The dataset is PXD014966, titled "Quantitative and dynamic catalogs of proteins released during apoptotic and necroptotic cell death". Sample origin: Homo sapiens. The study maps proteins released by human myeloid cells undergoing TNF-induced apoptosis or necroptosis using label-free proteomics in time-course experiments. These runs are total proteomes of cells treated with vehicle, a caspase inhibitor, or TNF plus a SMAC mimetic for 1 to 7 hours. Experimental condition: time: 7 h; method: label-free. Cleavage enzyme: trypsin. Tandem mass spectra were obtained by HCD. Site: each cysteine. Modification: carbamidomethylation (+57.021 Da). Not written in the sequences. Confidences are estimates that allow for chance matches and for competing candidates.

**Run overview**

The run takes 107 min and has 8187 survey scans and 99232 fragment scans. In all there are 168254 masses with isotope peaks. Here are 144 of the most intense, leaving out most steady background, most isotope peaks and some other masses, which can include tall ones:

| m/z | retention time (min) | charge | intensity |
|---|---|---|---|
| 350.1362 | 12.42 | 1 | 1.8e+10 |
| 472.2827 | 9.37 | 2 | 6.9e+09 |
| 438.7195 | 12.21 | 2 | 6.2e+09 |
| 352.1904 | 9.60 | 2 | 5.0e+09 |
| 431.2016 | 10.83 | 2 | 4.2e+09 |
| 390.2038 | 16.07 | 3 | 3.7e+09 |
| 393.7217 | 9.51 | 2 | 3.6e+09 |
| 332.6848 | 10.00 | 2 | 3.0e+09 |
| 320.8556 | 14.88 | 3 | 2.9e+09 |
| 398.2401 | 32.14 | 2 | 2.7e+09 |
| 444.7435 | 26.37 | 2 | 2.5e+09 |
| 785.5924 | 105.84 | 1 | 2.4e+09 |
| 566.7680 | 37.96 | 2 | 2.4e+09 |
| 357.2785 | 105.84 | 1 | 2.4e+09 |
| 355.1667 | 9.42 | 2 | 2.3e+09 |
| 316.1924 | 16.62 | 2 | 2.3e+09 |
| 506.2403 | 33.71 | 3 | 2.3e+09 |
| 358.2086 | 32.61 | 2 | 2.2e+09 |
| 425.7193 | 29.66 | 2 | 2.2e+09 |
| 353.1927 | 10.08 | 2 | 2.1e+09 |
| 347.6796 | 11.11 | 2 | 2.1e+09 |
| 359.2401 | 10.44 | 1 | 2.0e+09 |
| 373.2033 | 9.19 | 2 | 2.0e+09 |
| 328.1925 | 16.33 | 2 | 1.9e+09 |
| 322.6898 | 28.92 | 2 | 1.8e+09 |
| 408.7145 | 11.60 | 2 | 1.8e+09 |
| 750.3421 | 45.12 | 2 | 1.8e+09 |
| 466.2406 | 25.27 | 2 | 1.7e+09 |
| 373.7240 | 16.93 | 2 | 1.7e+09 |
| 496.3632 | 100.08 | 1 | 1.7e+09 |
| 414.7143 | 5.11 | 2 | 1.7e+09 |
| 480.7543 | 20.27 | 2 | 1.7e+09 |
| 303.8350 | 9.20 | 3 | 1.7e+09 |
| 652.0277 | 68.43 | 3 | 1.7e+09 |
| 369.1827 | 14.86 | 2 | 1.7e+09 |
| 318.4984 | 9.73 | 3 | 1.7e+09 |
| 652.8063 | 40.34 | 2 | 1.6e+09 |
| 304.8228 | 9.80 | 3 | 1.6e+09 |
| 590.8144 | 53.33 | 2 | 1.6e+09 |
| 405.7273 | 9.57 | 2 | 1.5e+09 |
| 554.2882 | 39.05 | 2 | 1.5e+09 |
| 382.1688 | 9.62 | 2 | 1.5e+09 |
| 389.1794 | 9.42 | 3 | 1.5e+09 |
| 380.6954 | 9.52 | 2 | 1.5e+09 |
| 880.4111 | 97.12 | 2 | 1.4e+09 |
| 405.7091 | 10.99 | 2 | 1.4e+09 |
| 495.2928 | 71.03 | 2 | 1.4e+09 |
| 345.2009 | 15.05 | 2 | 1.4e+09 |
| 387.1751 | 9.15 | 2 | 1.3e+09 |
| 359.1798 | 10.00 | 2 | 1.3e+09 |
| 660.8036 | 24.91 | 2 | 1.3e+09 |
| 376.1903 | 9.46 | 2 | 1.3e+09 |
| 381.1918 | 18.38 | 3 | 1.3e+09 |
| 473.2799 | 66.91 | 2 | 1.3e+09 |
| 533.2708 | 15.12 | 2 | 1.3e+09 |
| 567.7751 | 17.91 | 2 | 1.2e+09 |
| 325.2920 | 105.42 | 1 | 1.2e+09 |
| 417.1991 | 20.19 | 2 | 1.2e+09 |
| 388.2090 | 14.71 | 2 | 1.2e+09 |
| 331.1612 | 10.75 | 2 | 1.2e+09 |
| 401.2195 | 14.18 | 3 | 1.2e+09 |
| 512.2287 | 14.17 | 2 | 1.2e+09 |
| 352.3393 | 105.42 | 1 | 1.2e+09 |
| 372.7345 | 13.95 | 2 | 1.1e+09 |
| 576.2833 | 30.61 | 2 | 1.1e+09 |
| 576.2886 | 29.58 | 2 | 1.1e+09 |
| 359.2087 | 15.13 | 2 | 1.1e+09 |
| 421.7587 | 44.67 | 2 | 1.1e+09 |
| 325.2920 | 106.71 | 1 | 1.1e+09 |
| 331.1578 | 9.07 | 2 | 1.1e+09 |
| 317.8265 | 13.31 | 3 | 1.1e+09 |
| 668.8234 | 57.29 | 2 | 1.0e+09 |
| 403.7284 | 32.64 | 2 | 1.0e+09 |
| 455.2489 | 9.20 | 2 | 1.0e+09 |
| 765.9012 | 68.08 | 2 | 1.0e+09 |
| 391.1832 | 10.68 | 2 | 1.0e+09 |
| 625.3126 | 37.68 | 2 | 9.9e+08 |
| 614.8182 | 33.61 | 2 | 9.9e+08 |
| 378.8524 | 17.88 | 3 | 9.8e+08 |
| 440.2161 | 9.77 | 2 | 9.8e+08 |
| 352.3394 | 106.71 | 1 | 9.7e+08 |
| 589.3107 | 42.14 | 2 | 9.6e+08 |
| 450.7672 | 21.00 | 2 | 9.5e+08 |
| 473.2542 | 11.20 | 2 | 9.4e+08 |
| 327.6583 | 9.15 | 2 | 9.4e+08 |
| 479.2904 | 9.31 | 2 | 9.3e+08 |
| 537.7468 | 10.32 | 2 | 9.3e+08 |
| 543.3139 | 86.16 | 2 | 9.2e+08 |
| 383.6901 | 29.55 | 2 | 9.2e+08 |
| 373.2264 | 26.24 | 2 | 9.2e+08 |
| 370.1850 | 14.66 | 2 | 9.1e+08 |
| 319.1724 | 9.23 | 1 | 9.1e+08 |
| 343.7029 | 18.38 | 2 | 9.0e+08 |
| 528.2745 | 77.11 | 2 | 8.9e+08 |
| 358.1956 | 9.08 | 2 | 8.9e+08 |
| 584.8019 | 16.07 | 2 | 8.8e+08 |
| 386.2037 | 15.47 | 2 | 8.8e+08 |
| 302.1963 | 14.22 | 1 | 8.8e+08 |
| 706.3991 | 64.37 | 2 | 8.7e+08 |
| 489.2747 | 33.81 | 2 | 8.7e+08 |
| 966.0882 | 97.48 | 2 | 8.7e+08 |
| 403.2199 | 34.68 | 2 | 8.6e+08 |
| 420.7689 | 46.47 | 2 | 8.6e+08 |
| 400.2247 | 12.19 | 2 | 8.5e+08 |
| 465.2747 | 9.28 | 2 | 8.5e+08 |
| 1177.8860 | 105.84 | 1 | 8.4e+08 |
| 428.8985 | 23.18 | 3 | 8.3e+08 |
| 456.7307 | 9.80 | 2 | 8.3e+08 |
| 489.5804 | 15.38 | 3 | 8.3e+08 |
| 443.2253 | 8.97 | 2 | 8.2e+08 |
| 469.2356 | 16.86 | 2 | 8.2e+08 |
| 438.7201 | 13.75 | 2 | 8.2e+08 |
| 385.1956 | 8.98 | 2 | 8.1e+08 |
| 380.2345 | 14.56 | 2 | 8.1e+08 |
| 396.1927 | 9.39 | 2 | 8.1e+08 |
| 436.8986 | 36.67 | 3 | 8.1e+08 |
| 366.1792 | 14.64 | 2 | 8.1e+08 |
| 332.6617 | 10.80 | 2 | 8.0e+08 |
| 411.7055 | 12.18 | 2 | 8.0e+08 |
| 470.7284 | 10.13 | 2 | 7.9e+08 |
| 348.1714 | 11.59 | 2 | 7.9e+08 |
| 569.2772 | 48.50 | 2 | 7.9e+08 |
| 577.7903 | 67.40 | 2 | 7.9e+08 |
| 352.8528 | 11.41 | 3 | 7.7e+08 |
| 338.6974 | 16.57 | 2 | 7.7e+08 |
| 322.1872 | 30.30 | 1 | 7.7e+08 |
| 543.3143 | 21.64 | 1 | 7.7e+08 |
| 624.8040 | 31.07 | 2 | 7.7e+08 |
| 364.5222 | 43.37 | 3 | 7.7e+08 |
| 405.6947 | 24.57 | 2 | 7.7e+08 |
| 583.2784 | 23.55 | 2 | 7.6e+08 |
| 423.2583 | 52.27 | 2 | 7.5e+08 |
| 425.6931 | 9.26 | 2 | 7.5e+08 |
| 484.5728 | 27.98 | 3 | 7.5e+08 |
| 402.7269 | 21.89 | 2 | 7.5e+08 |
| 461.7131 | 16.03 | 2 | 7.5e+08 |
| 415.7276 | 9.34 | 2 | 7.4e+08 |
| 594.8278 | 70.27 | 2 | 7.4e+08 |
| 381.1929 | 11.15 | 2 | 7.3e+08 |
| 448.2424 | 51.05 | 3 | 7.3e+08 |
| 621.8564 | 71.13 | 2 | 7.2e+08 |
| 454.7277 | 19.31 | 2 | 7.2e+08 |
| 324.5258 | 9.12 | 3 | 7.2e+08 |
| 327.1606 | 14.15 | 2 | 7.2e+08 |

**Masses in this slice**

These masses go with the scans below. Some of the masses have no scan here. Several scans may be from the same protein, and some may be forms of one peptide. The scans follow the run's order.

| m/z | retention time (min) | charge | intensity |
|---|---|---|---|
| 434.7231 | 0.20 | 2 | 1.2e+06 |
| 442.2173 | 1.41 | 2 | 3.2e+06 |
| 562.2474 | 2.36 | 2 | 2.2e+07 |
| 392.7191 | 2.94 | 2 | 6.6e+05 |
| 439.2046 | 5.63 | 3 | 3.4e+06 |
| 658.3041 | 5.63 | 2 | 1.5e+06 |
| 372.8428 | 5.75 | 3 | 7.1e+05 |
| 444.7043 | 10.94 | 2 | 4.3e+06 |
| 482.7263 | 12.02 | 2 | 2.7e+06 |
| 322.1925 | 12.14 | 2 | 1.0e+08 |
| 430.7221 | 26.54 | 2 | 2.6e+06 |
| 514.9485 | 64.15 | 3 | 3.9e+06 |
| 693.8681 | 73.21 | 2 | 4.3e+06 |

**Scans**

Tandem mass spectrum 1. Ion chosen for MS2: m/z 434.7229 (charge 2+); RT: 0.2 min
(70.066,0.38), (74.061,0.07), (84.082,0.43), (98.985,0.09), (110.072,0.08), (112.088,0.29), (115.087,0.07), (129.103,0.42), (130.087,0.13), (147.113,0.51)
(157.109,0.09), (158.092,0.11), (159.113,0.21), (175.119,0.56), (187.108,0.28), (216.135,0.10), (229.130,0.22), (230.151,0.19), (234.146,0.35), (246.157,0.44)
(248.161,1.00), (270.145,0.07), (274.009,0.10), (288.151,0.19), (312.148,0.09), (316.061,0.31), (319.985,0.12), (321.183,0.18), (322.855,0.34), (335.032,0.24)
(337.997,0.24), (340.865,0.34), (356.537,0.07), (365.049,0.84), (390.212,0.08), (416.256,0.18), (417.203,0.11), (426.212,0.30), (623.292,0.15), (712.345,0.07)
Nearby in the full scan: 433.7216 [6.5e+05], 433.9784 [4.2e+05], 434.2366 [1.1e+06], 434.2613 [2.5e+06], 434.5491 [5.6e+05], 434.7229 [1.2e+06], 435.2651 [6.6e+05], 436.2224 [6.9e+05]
Fragment ions: 175.119 y1 +R, 246.157 y2 +A, 712.345 y6, 623.292 b5, 312.148 b5^2+, 157.109 y1-H2O, 158.092 y1-NH3, 229.130 y2-NH3, 426.212 precursor-NH3^2+, 110.072 immonium H, 112.088 immonium R-NH3
Peptide matches:
1. RAHEEAR	95%
From: Bromodomain-containing protein 4 (BRD4, O60885)

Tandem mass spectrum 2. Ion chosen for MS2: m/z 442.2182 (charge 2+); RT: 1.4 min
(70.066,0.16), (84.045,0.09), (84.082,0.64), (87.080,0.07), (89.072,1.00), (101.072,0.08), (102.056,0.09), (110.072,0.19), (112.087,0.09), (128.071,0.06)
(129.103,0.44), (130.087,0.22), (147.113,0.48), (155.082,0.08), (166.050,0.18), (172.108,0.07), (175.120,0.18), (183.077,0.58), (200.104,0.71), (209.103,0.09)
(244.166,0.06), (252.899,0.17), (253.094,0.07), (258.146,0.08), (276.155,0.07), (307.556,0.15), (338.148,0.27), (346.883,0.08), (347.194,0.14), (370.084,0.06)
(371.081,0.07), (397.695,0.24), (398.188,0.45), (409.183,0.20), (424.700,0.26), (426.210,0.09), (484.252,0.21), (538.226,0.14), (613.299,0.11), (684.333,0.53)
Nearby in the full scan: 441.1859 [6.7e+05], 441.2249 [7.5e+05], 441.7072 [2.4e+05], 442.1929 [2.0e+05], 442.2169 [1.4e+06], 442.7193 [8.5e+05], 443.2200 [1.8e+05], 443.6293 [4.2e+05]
Fragment ions: 147.113 y1 +K, 276.155 y2 +E, 347.194 y3 +A, 484.252 y4 +H, 613.299 y5 +E, 684.333 y6 +A, 200.104 b2 +AQ, 129.103 y1-H2O, 130.087 y1-NH3, 258.146 y2-H2O, 397.695 y7-H2O^2+, 398.188 y7-NH3^2+, 183.077 b2-NH3, 172.108 a2, 209.103 HA internal, 338.148 AEH internal, 409.183 AEHA internal, 84.045 immonium E-H2O, 84.082 immonium K-NH3, 101.072 immonium Q, 102.056 immonium E, 110.072 immonium H
Peptide matches:
1. AQAEHAEK	99%
From: Bromodomain-containing protein 4 (BRD4, O60885)

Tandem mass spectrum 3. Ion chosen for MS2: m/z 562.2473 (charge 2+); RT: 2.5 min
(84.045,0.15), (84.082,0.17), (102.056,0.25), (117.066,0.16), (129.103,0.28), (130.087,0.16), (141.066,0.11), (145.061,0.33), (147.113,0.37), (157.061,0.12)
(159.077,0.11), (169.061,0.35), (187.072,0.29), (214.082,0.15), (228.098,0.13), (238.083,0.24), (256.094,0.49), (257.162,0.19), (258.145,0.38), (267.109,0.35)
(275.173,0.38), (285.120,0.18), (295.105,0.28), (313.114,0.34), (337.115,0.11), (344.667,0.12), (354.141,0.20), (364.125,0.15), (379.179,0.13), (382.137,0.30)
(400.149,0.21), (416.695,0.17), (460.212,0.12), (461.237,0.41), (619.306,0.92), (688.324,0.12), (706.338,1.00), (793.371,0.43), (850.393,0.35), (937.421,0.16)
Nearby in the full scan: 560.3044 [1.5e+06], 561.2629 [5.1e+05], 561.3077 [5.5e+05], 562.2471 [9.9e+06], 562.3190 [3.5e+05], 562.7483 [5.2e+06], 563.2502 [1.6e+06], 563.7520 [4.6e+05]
Fragment ions: 147.113 y1 +K, 275.173 y2 +Q, 461.237 y4 +GE, 619.306 y6 +GT, 706.338 y7 +S, 793.371 y8 +S, 850.393 y9 +G, 937.421 y10 +S, 187.072 b2 +EG, 129.103 y1-H2O, 130.087 y1-NH3, 257.162 y2-H2O, 258.145 y2-NH3, 688.324 y7-H2O, 344.667 y7-H2O^2+, 416.695 y9-H2O^2+, 460.212 y10-H2O^2+, 169.061 b2-H2O, 256.094 b3-H2O, 313.114 b4-H2O, 400.149 b5-H2O, 102.056 a1, 159.077 a2, 117.066 GS-CO internal, 145.061 GS internal, 84.045 immonium E-H2O, 84.082 immonium K-NH3
Peptide matches:
1. EGSGSSGTGEQK	99%
From: Stress-70 protein, mitochondrial (HSPA9, P38646)

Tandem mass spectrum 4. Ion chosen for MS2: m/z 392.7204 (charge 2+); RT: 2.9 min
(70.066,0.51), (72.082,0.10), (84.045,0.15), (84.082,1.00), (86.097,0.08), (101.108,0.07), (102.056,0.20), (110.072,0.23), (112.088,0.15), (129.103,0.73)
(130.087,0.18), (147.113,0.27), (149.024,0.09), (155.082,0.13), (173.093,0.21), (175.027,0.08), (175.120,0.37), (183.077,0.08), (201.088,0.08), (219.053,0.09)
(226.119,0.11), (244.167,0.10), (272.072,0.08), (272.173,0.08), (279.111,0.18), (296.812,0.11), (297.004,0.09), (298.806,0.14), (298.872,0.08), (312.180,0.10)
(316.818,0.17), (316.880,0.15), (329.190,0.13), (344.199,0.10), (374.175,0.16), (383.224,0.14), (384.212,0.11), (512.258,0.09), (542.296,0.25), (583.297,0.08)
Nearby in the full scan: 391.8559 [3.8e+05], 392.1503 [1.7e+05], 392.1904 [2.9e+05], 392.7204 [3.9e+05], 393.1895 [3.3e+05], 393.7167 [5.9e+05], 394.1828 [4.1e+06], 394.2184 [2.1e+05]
Fragment ions: 147.113 y1 +K, 244.167 y2 +P, 542.296 y5 +PSN, 129.103 y1-H2O, 130.087 y1-NH3, 226.119 b2-NH3, 101.108 a1, 384.212 precursor-NH3^2+, 70.066 immonium P, 84.082 immonium K-NH3
Peptide matches:
1. KNPSNPK	98%
From: Transcriptional regulator QRICH1 (QRICH1, Q2TAL8)

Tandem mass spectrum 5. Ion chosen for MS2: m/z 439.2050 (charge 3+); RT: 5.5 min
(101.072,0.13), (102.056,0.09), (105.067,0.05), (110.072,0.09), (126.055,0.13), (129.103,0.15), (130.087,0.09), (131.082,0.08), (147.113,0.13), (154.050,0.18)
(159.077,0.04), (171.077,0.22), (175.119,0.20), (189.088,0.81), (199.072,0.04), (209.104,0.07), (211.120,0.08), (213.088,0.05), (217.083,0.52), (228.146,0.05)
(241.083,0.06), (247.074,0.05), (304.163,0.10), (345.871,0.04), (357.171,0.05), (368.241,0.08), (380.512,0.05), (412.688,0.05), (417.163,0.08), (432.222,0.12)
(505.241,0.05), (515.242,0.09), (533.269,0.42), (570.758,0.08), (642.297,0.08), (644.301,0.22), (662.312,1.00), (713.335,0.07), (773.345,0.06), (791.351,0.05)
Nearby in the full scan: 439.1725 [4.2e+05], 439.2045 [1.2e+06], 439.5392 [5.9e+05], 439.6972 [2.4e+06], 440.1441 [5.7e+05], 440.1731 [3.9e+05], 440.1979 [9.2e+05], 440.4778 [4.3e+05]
Fragment ions: 175.119 y1 +R, 505.241 y4 +ENS, 642.297 y5 +H, 713.335 y6 +A, 357.171 y6^2+, 515.242 y9^2+ +STQ, 159.077 b2 +AS, 412.688 y7-NH3^2+, 570.758 y10-NH3^2+, 131.082 a2, 101.072 immonium Q, 102.056 immonium E, 110.072 immonium H
Peptide matches:
1. ASQSTQAHENSR	90%
From: Coronin-7 (CORO7, P57737)

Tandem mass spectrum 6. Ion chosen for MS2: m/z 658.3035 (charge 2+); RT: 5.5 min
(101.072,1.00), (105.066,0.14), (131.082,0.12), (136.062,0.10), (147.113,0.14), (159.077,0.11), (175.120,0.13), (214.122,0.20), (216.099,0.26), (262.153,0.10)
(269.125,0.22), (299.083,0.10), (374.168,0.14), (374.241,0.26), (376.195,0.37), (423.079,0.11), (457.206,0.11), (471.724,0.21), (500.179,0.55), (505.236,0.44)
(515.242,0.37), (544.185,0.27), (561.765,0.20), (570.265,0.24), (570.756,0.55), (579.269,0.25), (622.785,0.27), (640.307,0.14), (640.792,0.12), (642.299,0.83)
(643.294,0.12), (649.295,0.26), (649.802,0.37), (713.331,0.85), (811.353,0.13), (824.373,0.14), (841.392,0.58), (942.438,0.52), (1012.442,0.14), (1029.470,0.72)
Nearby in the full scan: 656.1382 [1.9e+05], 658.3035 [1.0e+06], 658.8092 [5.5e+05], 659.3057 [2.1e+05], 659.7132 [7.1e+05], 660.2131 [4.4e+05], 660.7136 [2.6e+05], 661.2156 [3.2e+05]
Same neutral mass as scan 5, in a different charge state and at about the same time. Shared peaks include that scan's b2, y1, y4, y5, y6 and y9^2+.
Fragment ions: 175.120 y1 +R, 262.153 y2 +S, 376.195 y3 +N, 505.236 y4 +E, 642.299 y5 +H, 713.331 y6 +A, 841.392 y7 +Q, 942.438 y8 +T, 471.724 y8^2+, 1029.470 y9 +S, 515.242 y9^2+, 579.269 y10^2+ +Q, 622.785 y11^2+ +S, 159.077 b2 +AS, 374.168 b4 +QS, 824.373 y7-NH3, 1012.442 y9-NH3, 570.265 y10-H2O^2+, 570.756 y10-NH3^2+, 269.125 b3-H2O, 457.206 b5-H2O, 131.082 a2, 649.295 precursor-H2O^2+, 216.099 SQ internal, 101.072 immonium Q, 649.802 precursor-H2O^2+ 13C
Peptide matches:
1. ASQSTQAHENSR	99%
From: Coronin-7 (CORO7, P57737)

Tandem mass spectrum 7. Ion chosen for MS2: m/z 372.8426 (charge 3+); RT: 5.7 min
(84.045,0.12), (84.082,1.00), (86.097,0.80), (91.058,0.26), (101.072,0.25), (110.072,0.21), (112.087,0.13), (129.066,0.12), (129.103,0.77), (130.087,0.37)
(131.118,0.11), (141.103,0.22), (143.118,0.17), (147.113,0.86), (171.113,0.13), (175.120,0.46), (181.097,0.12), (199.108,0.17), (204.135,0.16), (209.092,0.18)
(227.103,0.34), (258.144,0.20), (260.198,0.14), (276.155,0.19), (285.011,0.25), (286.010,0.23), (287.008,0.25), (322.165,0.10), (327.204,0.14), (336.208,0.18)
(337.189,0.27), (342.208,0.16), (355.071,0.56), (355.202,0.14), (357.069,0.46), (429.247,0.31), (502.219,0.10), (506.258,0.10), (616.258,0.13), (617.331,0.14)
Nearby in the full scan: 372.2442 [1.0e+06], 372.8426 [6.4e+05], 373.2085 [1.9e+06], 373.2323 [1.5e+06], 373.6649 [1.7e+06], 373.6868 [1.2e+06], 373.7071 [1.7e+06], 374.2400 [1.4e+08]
Fragment ions: 175.120 y1 +R, 506.258 y4 +GHH, 322.165 y5^2+ +H, 502.219 y8^2+ +CAE, 84.045 immonium E-H2O, 86.097 immonium L/I, 110.072 immonium H, 112.087 immonium R-NH3
Peptide matches:
1. LCAEHGHHR	80%
From: Vacuolar protein sorting-associated protein 18 homolog (VPS18, Q9P253), if the peptide is right

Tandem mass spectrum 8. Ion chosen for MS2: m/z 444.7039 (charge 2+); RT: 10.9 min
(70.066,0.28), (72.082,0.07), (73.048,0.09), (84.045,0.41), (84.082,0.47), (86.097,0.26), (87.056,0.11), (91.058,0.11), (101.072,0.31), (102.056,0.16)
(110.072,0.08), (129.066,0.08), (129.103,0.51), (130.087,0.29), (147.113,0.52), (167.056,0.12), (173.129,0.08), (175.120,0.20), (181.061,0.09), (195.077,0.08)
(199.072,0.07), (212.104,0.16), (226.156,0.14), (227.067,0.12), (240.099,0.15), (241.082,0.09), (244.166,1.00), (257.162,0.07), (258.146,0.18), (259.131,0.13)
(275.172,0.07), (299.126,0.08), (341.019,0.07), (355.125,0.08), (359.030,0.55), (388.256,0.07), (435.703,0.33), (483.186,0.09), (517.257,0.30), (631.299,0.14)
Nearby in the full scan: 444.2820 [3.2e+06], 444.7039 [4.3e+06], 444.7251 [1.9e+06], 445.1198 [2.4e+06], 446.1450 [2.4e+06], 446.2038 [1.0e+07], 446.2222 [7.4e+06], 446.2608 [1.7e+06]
Fragment ions: 175.120 y1 +R, 517.257 y4 +PNM, 259.131 y4^2+, 631.299 y5 +N, 240.099 b2-H2O, 241.082 b2-NH3, 355.125 b3-NH3, 101.072 a1, 435.703 precursor-H2O^2+, 70.066 immonium P, 84.045 immonium E-H2O, 87.056 immonium N, 102.056 immonium E
Peptide matches:
1. QENPNMR	98%
From: Coiled-coil domain-containing protein 124 (CCDC124, Q96CT7)

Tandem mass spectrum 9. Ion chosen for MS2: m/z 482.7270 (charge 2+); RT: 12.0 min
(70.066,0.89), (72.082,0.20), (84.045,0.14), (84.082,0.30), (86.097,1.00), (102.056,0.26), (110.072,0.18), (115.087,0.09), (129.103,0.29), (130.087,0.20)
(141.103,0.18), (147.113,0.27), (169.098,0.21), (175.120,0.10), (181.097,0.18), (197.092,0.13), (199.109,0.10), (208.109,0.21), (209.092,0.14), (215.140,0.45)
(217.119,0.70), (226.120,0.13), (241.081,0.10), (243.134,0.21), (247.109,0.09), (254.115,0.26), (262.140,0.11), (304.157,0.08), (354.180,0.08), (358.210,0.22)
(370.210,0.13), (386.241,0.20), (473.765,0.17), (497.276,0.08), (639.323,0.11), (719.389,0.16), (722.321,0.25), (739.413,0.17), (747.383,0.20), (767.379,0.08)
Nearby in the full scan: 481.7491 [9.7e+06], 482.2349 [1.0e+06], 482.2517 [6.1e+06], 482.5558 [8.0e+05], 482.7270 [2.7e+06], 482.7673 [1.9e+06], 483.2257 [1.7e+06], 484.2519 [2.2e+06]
Fragment ions: 147.113 y1 +K, 262.140 y2 +D, 722.321 y6, 243.134 b2 +LE, 129.103 y1-H2O, 130.087 y1-NH3, 215.140 a2, 84.045 immonium E-H2O, 84.082 immonium K-NH3, 86.097 immonium L/I, 102.056 immonium E
Peptide matches:
1. LETTEEDK	40%
From: tRNA methyltransferase 10 homolog C (TRMT10C, Q7L0Y3), if the peptide is right

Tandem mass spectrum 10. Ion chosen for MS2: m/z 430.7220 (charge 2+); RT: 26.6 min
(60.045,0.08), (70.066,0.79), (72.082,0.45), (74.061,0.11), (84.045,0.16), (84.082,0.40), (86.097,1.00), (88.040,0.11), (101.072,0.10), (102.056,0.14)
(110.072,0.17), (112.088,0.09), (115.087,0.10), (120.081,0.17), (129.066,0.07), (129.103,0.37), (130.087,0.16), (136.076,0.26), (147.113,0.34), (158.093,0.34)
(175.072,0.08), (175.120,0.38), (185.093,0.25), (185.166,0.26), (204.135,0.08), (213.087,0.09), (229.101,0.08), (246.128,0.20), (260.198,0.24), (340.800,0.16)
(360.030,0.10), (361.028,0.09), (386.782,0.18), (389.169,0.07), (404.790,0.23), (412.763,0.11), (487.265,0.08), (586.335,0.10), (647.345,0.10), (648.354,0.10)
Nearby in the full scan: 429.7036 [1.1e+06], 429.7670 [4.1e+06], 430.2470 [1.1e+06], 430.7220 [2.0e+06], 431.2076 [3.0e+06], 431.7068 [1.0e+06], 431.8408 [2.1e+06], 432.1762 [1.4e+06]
Fragment ions: 147.113 y1 +K, 260.198 y2 +I, 648.354 y6, 213.087 b2 +DP, 129.103 y1-H2O, 130.087 y1-NH3, 88.040 a1, 185.093 a2, 175.072 SS internal, 389.169 SSVD internal, 60.045 immonium S, 70.066 immonium P, 72.082 immonium V, 84.082 immonium K-NH3, 86.097 immonium L/I
Peptide matches:
1. DPSSVDIK	90%
From: Tyrosine-protein phosphatase non-receptor type 1 (PTPN1, P18031)

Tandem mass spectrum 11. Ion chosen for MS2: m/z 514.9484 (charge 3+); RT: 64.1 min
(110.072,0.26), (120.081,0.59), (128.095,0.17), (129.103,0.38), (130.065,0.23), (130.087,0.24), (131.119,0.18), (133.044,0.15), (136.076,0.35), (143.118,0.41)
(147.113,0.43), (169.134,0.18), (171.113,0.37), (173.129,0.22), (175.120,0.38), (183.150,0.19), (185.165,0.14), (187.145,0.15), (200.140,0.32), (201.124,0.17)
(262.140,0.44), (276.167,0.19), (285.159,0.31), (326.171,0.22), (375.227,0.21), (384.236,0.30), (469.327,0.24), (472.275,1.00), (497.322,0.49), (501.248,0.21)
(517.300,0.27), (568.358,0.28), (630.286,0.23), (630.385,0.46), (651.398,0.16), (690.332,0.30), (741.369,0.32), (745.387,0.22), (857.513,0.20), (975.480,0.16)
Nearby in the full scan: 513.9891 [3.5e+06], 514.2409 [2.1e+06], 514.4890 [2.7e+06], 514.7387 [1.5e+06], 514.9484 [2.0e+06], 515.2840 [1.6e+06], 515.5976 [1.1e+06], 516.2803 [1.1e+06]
Fragment ions: 147.113 y1 +K, 262.140 y2 +D, 375.227 y3 +L, 472.275 y4 +P, 745.387 y6 +CL, 975.480 y8 +TE, 384.236 b3 +RLN, 497.322 b4 +L, 568.358 b5 +A, 129.103 y1-H2O, 130.087 y1-NH3, 276.167 b5-NH3^2+, 651.398 b6-H2O, 469.327 a4, 326.171 PLD internal, 133.044 immonium C(cam)
Peptide matches:
1. RLNLATECLPLDK	99%
From: tRNA methyltransferase 10 homolog C (TRMT10C, Q7L0Y3)
Apparently also in the isolation window: VANIIAEVAK, charge 2, m/z 514.31; its peaks: 171.113 b2, 285.159 b3, 517.300 y5, 630.385 y6, 857.513 y8

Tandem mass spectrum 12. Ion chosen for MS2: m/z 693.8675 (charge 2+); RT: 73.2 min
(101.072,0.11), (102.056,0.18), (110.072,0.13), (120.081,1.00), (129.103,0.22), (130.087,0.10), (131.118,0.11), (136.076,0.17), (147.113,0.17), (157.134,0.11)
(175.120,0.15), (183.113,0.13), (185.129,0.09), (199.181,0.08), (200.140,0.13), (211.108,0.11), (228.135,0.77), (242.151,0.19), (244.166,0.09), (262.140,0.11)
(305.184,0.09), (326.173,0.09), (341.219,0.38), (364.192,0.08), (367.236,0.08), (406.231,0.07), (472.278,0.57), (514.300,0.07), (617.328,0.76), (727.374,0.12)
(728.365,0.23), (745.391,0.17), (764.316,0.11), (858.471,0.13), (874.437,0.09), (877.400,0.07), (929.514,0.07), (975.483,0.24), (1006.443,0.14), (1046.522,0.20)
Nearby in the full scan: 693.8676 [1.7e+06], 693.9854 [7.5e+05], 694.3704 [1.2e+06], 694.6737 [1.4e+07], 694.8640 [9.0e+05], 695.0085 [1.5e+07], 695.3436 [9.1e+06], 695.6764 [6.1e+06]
Relative to scan 11, the neutral mass is about 156.10 Da lighter. The peaks in common include that scan's y1, y2, y4, y6 and y8. Shifted by that mass: scan 11's b3 to 228.135 (b2 here), b4 to 341.219 (b3 here).
Fragment ions: 147.113 y1 +K, 262.140 y2 +D, 472.278 y4 +PL, 745.391 y6 +CL, 874.437 y7 +E, 975.483 y8 +T, 1046.522 y9 +A, 228.135 b2 +LN, 341.219 b3 +L, 129.103 y1-H2O, 130.087 y1-NH3, 728.365 y6-NH3, 364.192 y6-H2O^2+, 211.108 b2-NH3, 200.140 a2, 157.134 LA-CO internal, 185.129 LA internal, 326.173 PLD internal, 102.056 immonium E
Peptide matches:
1. LNLATECLPLDK	99%
From: tRNA methyltransferase 10 homolog C (TRMT10C, Q7L0Y3)
Apparently also in the isolation window: VTTM[Oxidation]DAELEFAIQPNTTGK, charge 3, m/z 694.67; its peaks: 305.184 y3, 406.231 y4, 617.328 y6, 764.316 b7, 858.471 y8, 877.400 b8, 1006.443 b9

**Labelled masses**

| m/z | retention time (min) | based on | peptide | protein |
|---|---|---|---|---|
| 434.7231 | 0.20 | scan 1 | RAHEEAR | BRD4 |
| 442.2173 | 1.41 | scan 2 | AQAEHAEK | BRD4 |
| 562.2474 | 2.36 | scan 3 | EGSGSSGTGEQK | HSPA9 |
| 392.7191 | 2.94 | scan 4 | KNPSNPK | QRICH1 |
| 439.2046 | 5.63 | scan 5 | ASQSTQAHENSR | CORO7 |
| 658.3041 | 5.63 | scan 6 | ASQSTQAHENSR | CORO7 |
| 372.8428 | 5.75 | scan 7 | LCAEHGHHR (uncertain) | VPS18, if the peptide is right |
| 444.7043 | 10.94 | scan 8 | QENPNMR | CCDC124 |
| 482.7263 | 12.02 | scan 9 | LETTEEDK (only a guess) | TRMT10C, if the peptide is right |
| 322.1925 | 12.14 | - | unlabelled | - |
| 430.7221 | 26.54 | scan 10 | DPSSVDIK | PTPN1 |
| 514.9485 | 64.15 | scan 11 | RLNLATECLPLDK | TRMT10C |
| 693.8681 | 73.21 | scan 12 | LNLATECLPLDK | TRMT10C |

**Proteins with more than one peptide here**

- Scans 1 and 2: 2 peptides of Bromodomain-containing protein 4 (BRD4, O60885). These scans cover residues 1243-1250 and 1274-1280 of its 1362 residues.
- Scans 11 and 12: 2 peptides of tRNA methyltransferase 10 homolog C (TRMT10C, Q7L0Y3). These scans cover residues 328-340 of its 403 residues. Scan 9 may belong here too.